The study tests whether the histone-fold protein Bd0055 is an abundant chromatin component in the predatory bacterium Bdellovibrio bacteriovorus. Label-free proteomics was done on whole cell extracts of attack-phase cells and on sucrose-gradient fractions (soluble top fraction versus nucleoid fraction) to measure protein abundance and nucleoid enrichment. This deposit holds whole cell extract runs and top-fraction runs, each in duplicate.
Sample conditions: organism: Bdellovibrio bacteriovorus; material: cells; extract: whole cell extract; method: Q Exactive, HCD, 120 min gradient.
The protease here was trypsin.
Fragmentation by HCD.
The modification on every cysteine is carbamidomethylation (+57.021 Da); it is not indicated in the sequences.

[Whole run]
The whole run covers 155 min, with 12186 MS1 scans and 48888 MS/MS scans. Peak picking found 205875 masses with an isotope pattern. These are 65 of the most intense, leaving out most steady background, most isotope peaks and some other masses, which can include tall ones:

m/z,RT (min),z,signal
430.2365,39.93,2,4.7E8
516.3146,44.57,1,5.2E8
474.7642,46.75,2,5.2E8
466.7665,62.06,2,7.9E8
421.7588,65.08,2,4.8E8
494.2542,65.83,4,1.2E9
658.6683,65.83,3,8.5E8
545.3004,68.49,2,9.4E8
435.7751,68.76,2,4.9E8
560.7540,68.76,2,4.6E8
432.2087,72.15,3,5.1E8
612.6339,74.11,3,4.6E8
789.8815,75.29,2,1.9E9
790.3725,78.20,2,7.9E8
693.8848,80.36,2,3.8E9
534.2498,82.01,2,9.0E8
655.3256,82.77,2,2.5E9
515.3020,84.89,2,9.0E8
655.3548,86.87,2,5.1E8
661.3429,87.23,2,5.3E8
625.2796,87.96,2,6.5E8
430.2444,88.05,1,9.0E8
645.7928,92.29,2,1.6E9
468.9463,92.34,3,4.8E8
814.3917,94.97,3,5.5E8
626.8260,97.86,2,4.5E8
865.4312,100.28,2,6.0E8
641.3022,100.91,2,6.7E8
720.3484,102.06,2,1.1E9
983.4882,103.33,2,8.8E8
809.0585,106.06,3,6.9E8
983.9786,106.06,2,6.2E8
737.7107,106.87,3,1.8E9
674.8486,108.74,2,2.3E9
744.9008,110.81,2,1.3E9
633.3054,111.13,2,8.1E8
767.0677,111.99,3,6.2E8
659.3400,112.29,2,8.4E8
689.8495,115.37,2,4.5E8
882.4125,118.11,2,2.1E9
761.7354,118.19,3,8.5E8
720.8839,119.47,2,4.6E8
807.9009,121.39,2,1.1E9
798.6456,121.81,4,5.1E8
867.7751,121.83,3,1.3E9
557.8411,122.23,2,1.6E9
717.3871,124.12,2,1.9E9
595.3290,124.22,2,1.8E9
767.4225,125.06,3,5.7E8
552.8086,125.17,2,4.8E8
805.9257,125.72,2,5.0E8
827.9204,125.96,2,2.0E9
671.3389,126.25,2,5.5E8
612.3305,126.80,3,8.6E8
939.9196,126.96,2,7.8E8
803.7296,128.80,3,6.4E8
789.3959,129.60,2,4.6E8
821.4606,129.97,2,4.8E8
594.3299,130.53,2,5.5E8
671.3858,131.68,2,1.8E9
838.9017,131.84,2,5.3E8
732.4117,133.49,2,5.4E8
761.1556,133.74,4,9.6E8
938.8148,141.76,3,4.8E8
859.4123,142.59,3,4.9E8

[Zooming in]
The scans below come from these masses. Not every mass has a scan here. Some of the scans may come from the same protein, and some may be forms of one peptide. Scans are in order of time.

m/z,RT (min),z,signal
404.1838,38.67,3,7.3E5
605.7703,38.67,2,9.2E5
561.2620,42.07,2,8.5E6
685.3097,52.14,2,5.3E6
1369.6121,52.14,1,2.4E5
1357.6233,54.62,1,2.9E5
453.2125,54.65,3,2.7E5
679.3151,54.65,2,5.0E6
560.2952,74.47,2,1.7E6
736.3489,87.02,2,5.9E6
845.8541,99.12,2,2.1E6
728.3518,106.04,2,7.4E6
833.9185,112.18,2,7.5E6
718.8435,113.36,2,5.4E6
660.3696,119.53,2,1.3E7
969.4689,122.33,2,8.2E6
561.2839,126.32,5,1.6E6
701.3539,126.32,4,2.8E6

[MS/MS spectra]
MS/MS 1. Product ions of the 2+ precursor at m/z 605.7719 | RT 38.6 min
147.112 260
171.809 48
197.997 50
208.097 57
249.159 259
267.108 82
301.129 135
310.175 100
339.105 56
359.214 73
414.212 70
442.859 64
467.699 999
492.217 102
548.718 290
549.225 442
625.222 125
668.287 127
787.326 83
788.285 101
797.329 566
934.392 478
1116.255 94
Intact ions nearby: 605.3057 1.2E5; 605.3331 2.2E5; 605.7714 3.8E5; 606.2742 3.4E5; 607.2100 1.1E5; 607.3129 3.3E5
Fragment ions:
* 147.112 = y1
* 249.159 = a2
* 267.108 = internal-HE
* 301.129 = internal-YH
* 310.175 = y2
* 414.212 = b3
* 467.699 = y7 2+
* 549.225 = y8 2+
* 668.287 = y5
* 787.326 = b6
* 797.329 = y6
* 934.392 = y7
Suggested sequence: IYHEDENYK (prob. 0.99)

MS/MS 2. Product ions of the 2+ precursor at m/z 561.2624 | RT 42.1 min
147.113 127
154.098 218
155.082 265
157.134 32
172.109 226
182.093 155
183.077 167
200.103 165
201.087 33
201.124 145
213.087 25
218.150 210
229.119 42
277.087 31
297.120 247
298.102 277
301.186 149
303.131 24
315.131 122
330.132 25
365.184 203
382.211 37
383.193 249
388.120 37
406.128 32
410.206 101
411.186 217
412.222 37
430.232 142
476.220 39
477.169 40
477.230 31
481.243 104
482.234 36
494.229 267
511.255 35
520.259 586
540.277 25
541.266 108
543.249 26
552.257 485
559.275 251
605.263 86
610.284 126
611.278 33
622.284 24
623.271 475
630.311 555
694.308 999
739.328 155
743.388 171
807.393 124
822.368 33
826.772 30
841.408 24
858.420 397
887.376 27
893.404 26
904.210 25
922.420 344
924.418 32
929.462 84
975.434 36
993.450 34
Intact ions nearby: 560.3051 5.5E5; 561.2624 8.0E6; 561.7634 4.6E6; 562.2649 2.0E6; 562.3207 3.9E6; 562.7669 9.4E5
Fragment ions: no assignments
Suggested sequence: unknown

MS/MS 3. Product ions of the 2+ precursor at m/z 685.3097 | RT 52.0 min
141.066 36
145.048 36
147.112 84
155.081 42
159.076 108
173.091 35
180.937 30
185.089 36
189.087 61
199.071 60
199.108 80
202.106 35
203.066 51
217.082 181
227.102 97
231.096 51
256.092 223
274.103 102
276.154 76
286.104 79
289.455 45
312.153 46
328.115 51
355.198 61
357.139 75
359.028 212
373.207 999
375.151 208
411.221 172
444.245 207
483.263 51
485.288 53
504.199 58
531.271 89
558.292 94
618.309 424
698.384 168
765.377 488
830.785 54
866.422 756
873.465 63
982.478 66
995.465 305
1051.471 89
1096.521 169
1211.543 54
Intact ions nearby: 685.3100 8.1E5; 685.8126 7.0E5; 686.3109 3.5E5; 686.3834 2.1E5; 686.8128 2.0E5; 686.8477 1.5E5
Fragment ions:
* 141.066 = b2-H2O
* 147.112 = y1
* 159.076 = b2
* 189.087 = internal-DT-CO
* 199.071 = internal-DT-H2O
* 199.108 = internal-PE-CO
* 203.066 = internal-SD
* 217.082 = internal-DT
* 227.102 = internal-PE
* 231.096 = internal-TE
* 256.092 = b3-H2O
* 274.103 = b3
* 276.154 = y2
* 355.198 = y3-H2O
* 357.139 = b4-H2O
* 373.207 = y3
* 375.151 = b4
* 444.245 = y4
* 531.271 = y5
* 618.309 = y6
* 765.377 = y7
* 866.422 = y8
* 995.465 = y9
* 1096.521 = y10
* 1211.543 = y11
Suggested sequence: ASDTETFSSAPEK (prob. 0.98)

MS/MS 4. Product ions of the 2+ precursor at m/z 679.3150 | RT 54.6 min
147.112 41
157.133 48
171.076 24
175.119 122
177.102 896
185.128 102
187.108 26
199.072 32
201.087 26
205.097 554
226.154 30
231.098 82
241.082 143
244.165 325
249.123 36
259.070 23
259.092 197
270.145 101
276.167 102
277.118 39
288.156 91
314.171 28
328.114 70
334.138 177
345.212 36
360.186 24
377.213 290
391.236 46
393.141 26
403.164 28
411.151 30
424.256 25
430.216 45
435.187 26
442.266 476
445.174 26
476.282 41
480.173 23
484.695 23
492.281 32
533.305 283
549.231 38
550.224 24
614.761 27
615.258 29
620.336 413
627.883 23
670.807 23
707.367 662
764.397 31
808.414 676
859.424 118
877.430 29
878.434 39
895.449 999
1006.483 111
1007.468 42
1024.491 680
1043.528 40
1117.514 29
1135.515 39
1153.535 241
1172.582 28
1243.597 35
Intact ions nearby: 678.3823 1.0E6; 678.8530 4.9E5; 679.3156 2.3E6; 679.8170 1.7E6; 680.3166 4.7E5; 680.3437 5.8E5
Fragment ions:
* 175.119 = y1
* 177.102 = a2
* 205.097 = b2
* 231.098 = internal-EE-CO
* 241.082 = internal-EE-H2O
* 249.123 = internal-FE-CO
* 259.092 = internal-EE
* 276.167 = y2
* 277.118 = internal-FE
* 334.138 = b3
* 360.186 = y3-NH3
* 377.213 = y3
* 445.174 = b4-H2O
* 476.282 = y4
* 533.305 = y5
* 620.336 = y6
* 670.807 = prec-NH3 2+
* 707.367 = y7
* 808.414 = y8
* 877.430 = y9-H2O
* 895.449 = y9
* 1006.483 = y10-H2O
* 1007.468 = y10-NH3
* 1024.491 = y10
* 1135.515 = y11-H2O
* 1153.535 = y11
Suggested sequence: GFEESTSSGVTTR (prob. 0.99)
Likely also present: IAEGESNTLPPTK, charge 2, m/z 678.86; its peaks: y1 147.112, b2 185.128, b3 314.171, y3 345.212, y4 442.266, y11 1172.582

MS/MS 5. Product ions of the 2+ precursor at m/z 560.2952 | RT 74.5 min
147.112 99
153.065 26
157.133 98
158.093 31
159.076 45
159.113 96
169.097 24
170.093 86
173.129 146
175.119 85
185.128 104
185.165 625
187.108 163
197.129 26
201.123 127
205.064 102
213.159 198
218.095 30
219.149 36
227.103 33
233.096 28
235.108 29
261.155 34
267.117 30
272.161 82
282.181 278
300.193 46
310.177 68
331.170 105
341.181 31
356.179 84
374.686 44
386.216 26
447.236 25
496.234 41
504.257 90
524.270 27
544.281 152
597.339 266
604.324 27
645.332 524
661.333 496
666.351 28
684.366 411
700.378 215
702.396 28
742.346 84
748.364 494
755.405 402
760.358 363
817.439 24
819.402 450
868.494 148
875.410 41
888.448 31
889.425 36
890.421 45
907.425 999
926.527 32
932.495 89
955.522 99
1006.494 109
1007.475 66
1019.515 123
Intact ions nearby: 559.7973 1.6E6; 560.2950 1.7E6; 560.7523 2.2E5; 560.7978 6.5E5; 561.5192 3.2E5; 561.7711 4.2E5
Fragment ions:
* 158.093 = y1-NH3
* 175.119 = y1
* 185.165 = a2
* 213.159 = b2
* 386.216 = y4
* 544.281 = y6
* 645.332 = y7
* 742.346 = y8-H2O
* 760.358 = y8
* 907.425 = y9
* 1006.494 = y10
Suggested sequence: IVFDTGTGGPR (prob. 0.98)
Likely also present: VSLASPEM(ox)IR, charge 2, m/z 559.80; its peaks: b2 187.108, b3 300.193, y5 661.333, y6 748.364, y7 819.402, y9 1019.515

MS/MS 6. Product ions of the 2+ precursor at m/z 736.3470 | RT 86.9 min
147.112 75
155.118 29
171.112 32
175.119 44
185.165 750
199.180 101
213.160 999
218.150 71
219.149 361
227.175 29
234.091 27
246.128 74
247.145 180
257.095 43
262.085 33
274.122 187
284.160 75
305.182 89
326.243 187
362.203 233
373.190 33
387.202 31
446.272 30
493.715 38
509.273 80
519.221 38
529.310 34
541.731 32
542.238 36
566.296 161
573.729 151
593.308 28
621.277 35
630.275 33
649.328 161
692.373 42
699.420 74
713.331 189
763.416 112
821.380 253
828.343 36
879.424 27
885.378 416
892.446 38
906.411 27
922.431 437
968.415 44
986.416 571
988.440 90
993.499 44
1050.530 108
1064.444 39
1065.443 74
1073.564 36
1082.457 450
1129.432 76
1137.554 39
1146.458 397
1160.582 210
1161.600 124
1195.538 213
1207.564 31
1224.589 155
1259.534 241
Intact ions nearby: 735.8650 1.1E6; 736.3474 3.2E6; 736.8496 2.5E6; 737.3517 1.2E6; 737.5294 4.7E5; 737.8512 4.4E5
Fragment ions:
* 147.112 = y1
* 185.165 = a2
* 199.180 = internal-LL-CO
* 213.160 = b2
* 218.150 = y2
* 227.175 = internal-LL
* 234.091 = internal-CT-CO
* 246.128 = internal-LC-CO
* 262.085 = internal-CT
* 274.122 = internal-LC
* 305.182 = y3
* 326.243 = b3
* 362.203 = y4
* 493.715 = y10 2+
* 509.273 = y5
* 541.731 = y11-CH4SO 2+
* 566.296 = y6
* 573.729 = y11 2+
* 621.277 = y12-H2O 2+
* 630.275 = y12 2+
* 649.328 = y7-CH4SO
* 713.331 = y7
* 821.380 = y9-CH4SO
* 828.343 = y8
* 885.378 = y9
* 906.411 = b8
* 922.431 = y10-CH4SO
* 968.415 = y10-H2O
* 986.416 = y10
* 1082.457 = y11-CH4SO
* 1129.432 = y11-NH3
* 1146.458 = y11
* 1195.538 = y12-CH4SO
* 1259.534 = y12
Suggested sequence: VLLCTGDM(ox)GFGSAK (prob. 0.99)
Likely also present: FVSSGTEAVM(ox)SALR, charge 2, m/z 735.87; its peaks: y1 175.119, b2 247.145, y4 446.272, y5 593.308, y6 692.373, y7 763.416, y9 993.499, y10 1050.530, y11 1137.554, y12 1224.589

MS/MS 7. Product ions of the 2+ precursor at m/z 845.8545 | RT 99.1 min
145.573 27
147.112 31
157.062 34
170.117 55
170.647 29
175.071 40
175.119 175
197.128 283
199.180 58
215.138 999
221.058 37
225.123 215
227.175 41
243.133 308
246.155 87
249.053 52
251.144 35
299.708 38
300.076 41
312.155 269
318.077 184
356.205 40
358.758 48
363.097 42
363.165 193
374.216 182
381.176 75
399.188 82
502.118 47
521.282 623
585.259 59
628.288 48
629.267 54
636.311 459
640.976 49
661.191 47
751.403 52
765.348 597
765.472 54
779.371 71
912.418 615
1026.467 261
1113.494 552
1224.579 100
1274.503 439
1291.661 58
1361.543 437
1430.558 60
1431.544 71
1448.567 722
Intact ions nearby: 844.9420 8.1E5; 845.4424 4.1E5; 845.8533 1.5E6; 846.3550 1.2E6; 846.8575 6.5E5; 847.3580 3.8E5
Fragment ions:
* 157.062 = internal-SS-H2O
* 175.071 = internal-SS
* 175.119 = y1
* 215.138 = a2
* 225.123 = b2-H2O
* 243.133 = b2
* 246.155 = y2
* 312.155 = b3-H2O
* 356.205 = y3-H2O
* 363.097 = internal-CSN(deam)
* 374.216 = y3
* 399.188 = b4-H2O
* 521.282 = y4
* 636.311 = y5
* 765.348 = y6
* 912.418 = y7
* 1274.503 = y10
* 1361.543 = y11
* 1430.558 = y12-H2O
* 1431.544 = y12-NH3
* 1448.567 = y12
Suggested sequence: EISSCSN(deam)FEDFQAR (prob. 0.35); else none of these (prob. 0.65)

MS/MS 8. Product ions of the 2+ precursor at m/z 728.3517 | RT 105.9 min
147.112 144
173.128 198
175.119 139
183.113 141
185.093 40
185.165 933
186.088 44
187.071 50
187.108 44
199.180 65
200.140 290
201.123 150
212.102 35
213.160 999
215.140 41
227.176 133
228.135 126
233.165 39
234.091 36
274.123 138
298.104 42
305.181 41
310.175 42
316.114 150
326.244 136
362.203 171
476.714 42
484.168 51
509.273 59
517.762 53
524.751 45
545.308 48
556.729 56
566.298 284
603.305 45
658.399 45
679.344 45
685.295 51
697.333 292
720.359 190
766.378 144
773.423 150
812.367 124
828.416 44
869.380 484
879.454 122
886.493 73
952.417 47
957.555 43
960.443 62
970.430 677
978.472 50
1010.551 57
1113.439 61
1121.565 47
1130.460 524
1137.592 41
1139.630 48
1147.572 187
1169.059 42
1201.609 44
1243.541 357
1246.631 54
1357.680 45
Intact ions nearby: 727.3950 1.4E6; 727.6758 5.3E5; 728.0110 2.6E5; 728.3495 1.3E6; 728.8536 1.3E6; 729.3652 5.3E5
Relative to scan 6, this peptide measures about 15.99 Da lighter. Recurring here: scan 6's b2, b3, y1, y3, y4, y5 and y6. Moved by the same mass: scan 6's y7 to 697.333, y8 to 812.367, y9 to 869.380, y10 to 970.430, y11 to 1130.460.
Fragment ions:
* 147.112 = y1
* 185.165 = a2
* 199.180 = internal-LL-CO
* 200.140 = y2-H2O
* 201.123 = y2-NH3
* 213.160 = b2
* 227.176 = internal-LL
* 274.123 = internal-LC
* 305.181 = y3
* 326.244 = b3
* 362.203 = y4
* 476.714 = y10-H2O 2+
* 509.273 = y5
* 556.729 = y11-H2O 2+
* 566.298 = y6
* 697.333 = y7
* 812.367 = y8
* 869.380 = y9
* 952.417 = y10-H2O
* 970.430 = y10
* 1113.439 = y11-NH3
* 1130.460 = y11
* 1243.541 = y12
Suggested sequence: VLLCTGDMGFGSAK (prob. 0.99)

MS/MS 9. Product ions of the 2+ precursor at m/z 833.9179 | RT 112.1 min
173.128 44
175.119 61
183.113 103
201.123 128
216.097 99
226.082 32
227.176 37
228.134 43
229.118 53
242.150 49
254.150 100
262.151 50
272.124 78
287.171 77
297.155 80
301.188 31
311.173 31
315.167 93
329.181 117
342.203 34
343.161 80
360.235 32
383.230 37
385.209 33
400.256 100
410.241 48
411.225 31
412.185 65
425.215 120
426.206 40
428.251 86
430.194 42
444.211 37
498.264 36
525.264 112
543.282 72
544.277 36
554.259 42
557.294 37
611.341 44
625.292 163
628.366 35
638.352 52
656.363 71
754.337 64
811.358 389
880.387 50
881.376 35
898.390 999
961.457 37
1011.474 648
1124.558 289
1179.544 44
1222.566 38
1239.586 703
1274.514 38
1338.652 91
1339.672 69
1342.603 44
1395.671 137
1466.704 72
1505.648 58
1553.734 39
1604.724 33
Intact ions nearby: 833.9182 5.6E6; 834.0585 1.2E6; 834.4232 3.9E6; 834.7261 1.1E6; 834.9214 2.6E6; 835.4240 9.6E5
Fragment ions:
* 173.128 = a2
* 175.119 = y1
* 183.113 = b2-H2O
* 201.123 = b2
* 216.097 = internal-SAG
* 227.176 = internal-LL
* 228.134 = internal-AGV
* 229.118 = internal-DL
* 254.150 = b3-H2O
* 262.151 = y2
* 272.124 = internal-GVD
* 301.188 = a4
* 311.173 = b4-H2O
* 315.167 = internal-SAGV
* 329.181 = b4
* 342.203 = internal-DLL
* 343.161 = internal-AGVD
* 385.209 = internal-GVDL
* 400.256 = a5
* 410.241 = b5-H2O
* 425.215 = y3
* 428.251 = b5
* 525.264 = b6-H2O
* 543.282 = b6
* 554.259 = y4
* 625.292 = y5
* 628.366 = a7
* 638.352 = b7-H2O
* 656.363 = b7
* 754.337 = y6
* 811.358 = y7
* 880.387 = y8-H2O
* 898.390 = y8
* 1011.474 = y9
* 1124.558 = y10
* 1222.566 = y11-NH3
* 1239.586 = y11
* 1338.652 = y12
* 1395.671 = y13
* 1466.704 = y14
* 1553.734 = y15
Suggested sequence: LSAGVDLLSGEAEYSR (prob. 0.99)

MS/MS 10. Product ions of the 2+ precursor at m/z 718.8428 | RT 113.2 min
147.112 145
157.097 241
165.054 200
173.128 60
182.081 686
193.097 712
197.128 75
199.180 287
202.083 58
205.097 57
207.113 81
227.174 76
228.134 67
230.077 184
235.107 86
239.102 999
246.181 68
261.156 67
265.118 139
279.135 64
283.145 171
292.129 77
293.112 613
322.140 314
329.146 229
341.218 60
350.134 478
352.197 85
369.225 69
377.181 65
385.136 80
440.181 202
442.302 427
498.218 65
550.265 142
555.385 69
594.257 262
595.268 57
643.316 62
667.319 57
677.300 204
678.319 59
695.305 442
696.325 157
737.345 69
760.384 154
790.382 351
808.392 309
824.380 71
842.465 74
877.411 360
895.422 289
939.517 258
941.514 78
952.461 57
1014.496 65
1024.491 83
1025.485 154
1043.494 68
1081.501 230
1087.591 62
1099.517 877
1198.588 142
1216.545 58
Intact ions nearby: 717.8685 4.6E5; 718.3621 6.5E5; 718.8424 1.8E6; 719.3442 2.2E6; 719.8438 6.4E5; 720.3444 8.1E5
Fragment ions:
* 157.097 = internal-GV
* 182.081 = y1
* 202.083 = a2
* 205.097 = internal-FG
* 207.113 = internal-SF-CO
* 228.134 = internal-VQ
* 230.077 = b2
* 235.107 = internal-SF
* 239.102 = y2
* 292.129 = internal-SFG
* 329.146 = b3
* 352.197 = internal-HTL
* 377.181 = y4-H2O
* 440.181 = b4-NH3
* 550.265 = b10 2+
* 594.257 = b5
* 667.319 = a6
* 677.300 = b6-H2O
* 695.305 = b6
* 790.382 = b7-H2O
* 808.392 = b7
* 877.411 = b8-H2O
* 895.422 = b8
* 1024.491 = b9-H2O
* 1025.485 = b9-NH3
* 1081.501 = b10-H2O
* 1099.517 = b10
* 1198.588 = b11
Suggested sequence: NDVQHTLSFGVGY (prob. 0.99)

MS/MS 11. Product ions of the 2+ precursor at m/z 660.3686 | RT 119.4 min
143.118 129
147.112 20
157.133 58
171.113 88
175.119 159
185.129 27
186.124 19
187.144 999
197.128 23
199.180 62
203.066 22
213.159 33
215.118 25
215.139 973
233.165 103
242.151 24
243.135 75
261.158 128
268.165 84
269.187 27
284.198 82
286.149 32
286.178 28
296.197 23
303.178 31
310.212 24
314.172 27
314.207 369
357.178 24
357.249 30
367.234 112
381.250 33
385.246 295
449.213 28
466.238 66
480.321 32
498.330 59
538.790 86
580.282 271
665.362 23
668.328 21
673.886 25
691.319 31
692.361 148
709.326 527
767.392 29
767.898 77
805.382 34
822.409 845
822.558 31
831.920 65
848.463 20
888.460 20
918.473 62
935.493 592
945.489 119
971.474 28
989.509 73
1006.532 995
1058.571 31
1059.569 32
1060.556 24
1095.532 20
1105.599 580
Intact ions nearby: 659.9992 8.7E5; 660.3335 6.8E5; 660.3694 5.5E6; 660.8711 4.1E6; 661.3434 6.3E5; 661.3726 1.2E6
Fragment ions:
* 143.118 = internal-VA-CO
* 157.133 = internal-AI-CO
* 171.113 = internal-VA
* 175.119 = y1
* 185.129 = internal-AI
* 187.144 = a2
* 197.128 = b2-H2O
* 213.159 = internal-LV
* 215.139 = b2
* 243.135 = internal-LE
* 284.198 = internal-LVA
* 286.149 = y2-NH3
* 296.197 = b3-H2O
* 303.178 = y2
* 314.207 = b3
* 357.178 = internal-LEN
* 357.249 = a4
* 367.234 = b4-H2O
* 385.246 = b4
* 449.213 = y3-NH3
* 466.238 = y3
* 480.321 = b5-H2O
* 498.330 = b5
* 580.282 = y4
* 691.319 = y5-H2O
* 709.326 = y5
* 805.382 = y6-NH3
* 822.409 = y6
* 918.473 = y7-NH3
* 935.493 = y7
* 989.509 = y8-NH3
* 1006.532 = y8
* 1105.599 = y9
Suggested sequence: TLVAILENYQR (prob. 0.99)

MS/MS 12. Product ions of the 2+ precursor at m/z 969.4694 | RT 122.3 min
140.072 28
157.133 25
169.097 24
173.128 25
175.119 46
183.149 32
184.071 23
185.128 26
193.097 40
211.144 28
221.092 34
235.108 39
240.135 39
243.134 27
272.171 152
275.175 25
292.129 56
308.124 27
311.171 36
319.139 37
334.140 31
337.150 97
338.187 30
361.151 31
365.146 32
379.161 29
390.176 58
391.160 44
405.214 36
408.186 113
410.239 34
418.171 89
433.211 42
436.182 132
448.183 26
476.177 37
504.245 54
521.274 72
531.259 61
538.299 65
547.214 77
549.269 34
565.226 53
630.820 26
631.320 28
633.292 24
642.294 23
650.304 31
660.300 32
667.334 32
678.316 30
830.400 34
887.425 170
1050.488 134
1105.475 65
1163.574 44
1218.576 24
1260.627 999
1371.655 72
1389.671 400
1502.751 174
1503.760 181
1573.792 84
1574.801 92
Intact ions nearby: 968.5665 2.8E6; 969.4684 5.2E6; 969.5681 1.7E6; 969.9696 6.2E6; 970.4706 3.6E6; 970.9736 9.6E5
Fragment ions:
* 157.133 = internal-AI-CO
* 175.119 = y1
* 183.149 = internal-PL-CO
* 184.071 = b3-H2O
* 185.128 = internal-AI
* 193.097 = internal-GY-CO
* 211.144 = internal-PL
* 221.092 = internal-GY
* 235.108 = internal-YA
* 243.134 = internal-IE
* 292.129 = internal-GYA
* 308.124 = internal-SGY
* 337.150 = a4
* 338.187 = y2
* 365.146 = b4
* 379.161 = internal-SGYA
* 405.214 = internal-GYAI
* 408.186 = a5
* 418.171 = b5-H2O
* 436.182 = b5
* 521.274 = y4-NH3
* 531.259 = b6-H2O
* 538.299 = y4
* 549.269 = b6
* 630.820 = y10 2+
* 631.320 = y10 2+ isotope
* 660.300 = b7-H2O
* 667.334 = y5
* 678.316 = b7
* 830.400 = y6
* 887.425 = y7
* 1050.488 = y8
* 1163.574 = y9
* 1260.627 = y10
* 1371.655 = y11-H2O
* 1389.671 = y11
* 1502.751 = y12
* 1503.760 = y12 isotope
* 1573.792 = y13
* 1574.801 = y13 isotope
Suggested sequence: GSGYAIEPLYGYETVYR (prob. 0.99)

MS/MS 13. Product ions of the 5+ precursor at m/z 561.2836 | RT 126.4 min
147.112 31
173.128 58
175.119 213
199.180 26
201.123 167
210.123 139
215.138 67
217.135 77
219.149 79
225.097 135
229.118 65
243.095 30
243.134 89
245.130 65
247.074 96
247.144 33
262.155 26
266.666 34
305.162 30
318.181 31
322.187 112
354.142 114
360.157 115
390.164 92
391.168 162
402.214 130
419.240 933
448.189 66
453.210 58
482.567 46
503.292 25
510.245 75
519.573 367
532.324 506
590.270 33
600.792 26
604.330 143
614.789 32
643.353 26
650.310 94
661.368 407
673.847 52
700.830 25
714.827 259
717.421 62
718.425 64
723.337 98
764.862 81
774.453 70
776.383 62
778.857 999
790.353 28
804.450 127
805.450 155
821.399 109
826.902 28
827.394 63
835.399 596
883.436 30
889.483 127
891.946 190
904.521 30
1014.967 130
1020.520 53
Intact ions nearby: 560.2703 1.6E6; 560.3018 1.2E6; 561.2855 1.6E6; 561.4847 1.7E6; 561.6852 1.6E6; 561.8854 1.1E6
Fragment ions:
* 175.119 = y1
* 201.123 = internal-EV-CO
* 210.123 = y3 2+
* 215.138 = internal-LT
* 217.135 = internal-LM-CO
* 225.097 = b2
* 229.118 = internal-EV
* 243.134 = internal-LE
* 245.130 = internal-LM
* 247.074 = internal-MD
* 266.666 = y4 2+
* 305.162 = y2-NH3
* 322.187 = y2
* 354.142 = b3
* 360.157 = b6 2+
* 402.214 = y3-NH3
* 419.240 = y3
* 453.210 = b4
* 519.573 = b14 3+
* 532.324 = y4
* 590.270 = b5
* 614.789 = b11 2+
* 643.353 = y5-H2O
* 650.310 = b12 2+
* 661.368 = y5
* 714.827 = b13 2+
* 774.453 = y6
* 778.857 = b14 2+
* 790.353 = b7
* 835.399 = b15 2+
* 883.436 = b16-NH3 2+
* 889.483 = y7
* 891.946 = b16 2+
* 1014.967 = b18 2+
* 1020.520 = y8
Suggested sequence: SHEVHEALTSHAEQILMDLELPFR (prob. 0.99)
Likely also present: VFATDLEVSLTDQIK, charge 3, m/z 560.30; its peaks: y1 147.112, b2 247.144, b3 318.181, y5 604.330, b7 776.383, y7 804.450

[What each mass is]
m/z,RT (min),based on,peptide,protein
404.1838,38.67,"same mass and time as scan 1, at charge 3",IYHEDENYK,Uncharacterized protein (Q6MLG8)
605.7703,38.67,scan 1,IYHEDENYK,Uncharacterized protein (Q6MLG8)
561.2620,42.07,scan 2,unknown,-
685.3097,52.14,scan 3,ASDTETFSSAPEK,Uncharacterized protein (Q6MLG8)
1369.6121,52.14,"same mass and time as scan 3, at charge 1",ASDTETFSSAPEK,Uncharacterized protein (Q6MLG8)
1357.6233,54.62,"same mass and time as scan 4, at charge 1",GFEESTSSGVTTR,Uncharacterized protein (Q6MLG8)
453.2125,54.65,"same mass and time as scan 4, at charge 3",GFEESTSSGVTTR,Uncharacterized protein (Q6MLG8)
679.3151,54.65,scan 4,GFEESTSSGVTTR,Uncharacterized protein (Q6MLG8)
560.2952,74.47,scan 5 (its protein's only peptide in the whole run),IVFDTGTGGPR,Cell wall surface anchor family protein (Q6MJN8) (rests on one peptide)
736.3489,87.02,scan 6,VLLCTGDM(ox)GFGSAK,serS
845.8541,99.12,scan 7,EISSCSN(deam)FEDFQAR (only a guess),"serS, if the peptide is right"
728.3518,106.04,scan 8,VLLCTGDMGFGSAK,serS
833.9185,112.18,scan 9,LSAGVDLLSGEAEYSR,Uncharacterized protein (Q6MLG8)
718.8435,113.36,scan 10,NDVQHTLSFGVGY,Uncharacterized protein (Q6MLG8)
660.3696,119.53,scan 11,TLVAILENYQR,serS
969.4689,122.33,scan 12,GSGYAIEPLYGYETVYR,Uncharacterized protein (Q6MLG8)
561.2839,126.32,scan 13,SHEVHEALTSHAEQILMDLELPFR,serS
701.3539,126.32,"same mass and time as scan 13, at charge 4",SHEVHEALTSHAEQILMDLELPFR,serS

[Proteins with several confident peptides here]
- Scans 1, 3, 4, 9, 10 and 12: 6 peptides of Uncharacterized protein (Bd2043, Q6MLG8). These scans cover residues 28-44, 61-98, 124-136 and 177-189 of its 189 residues.
- Scans 6, 8, 11 and 13: 3 peptides of Serine--tRNA ligase (serS, Q6MRK1). These scans cover residues 302-325, 327-340 and 398-408 of its 431 residues. Scan 7 may belong here too.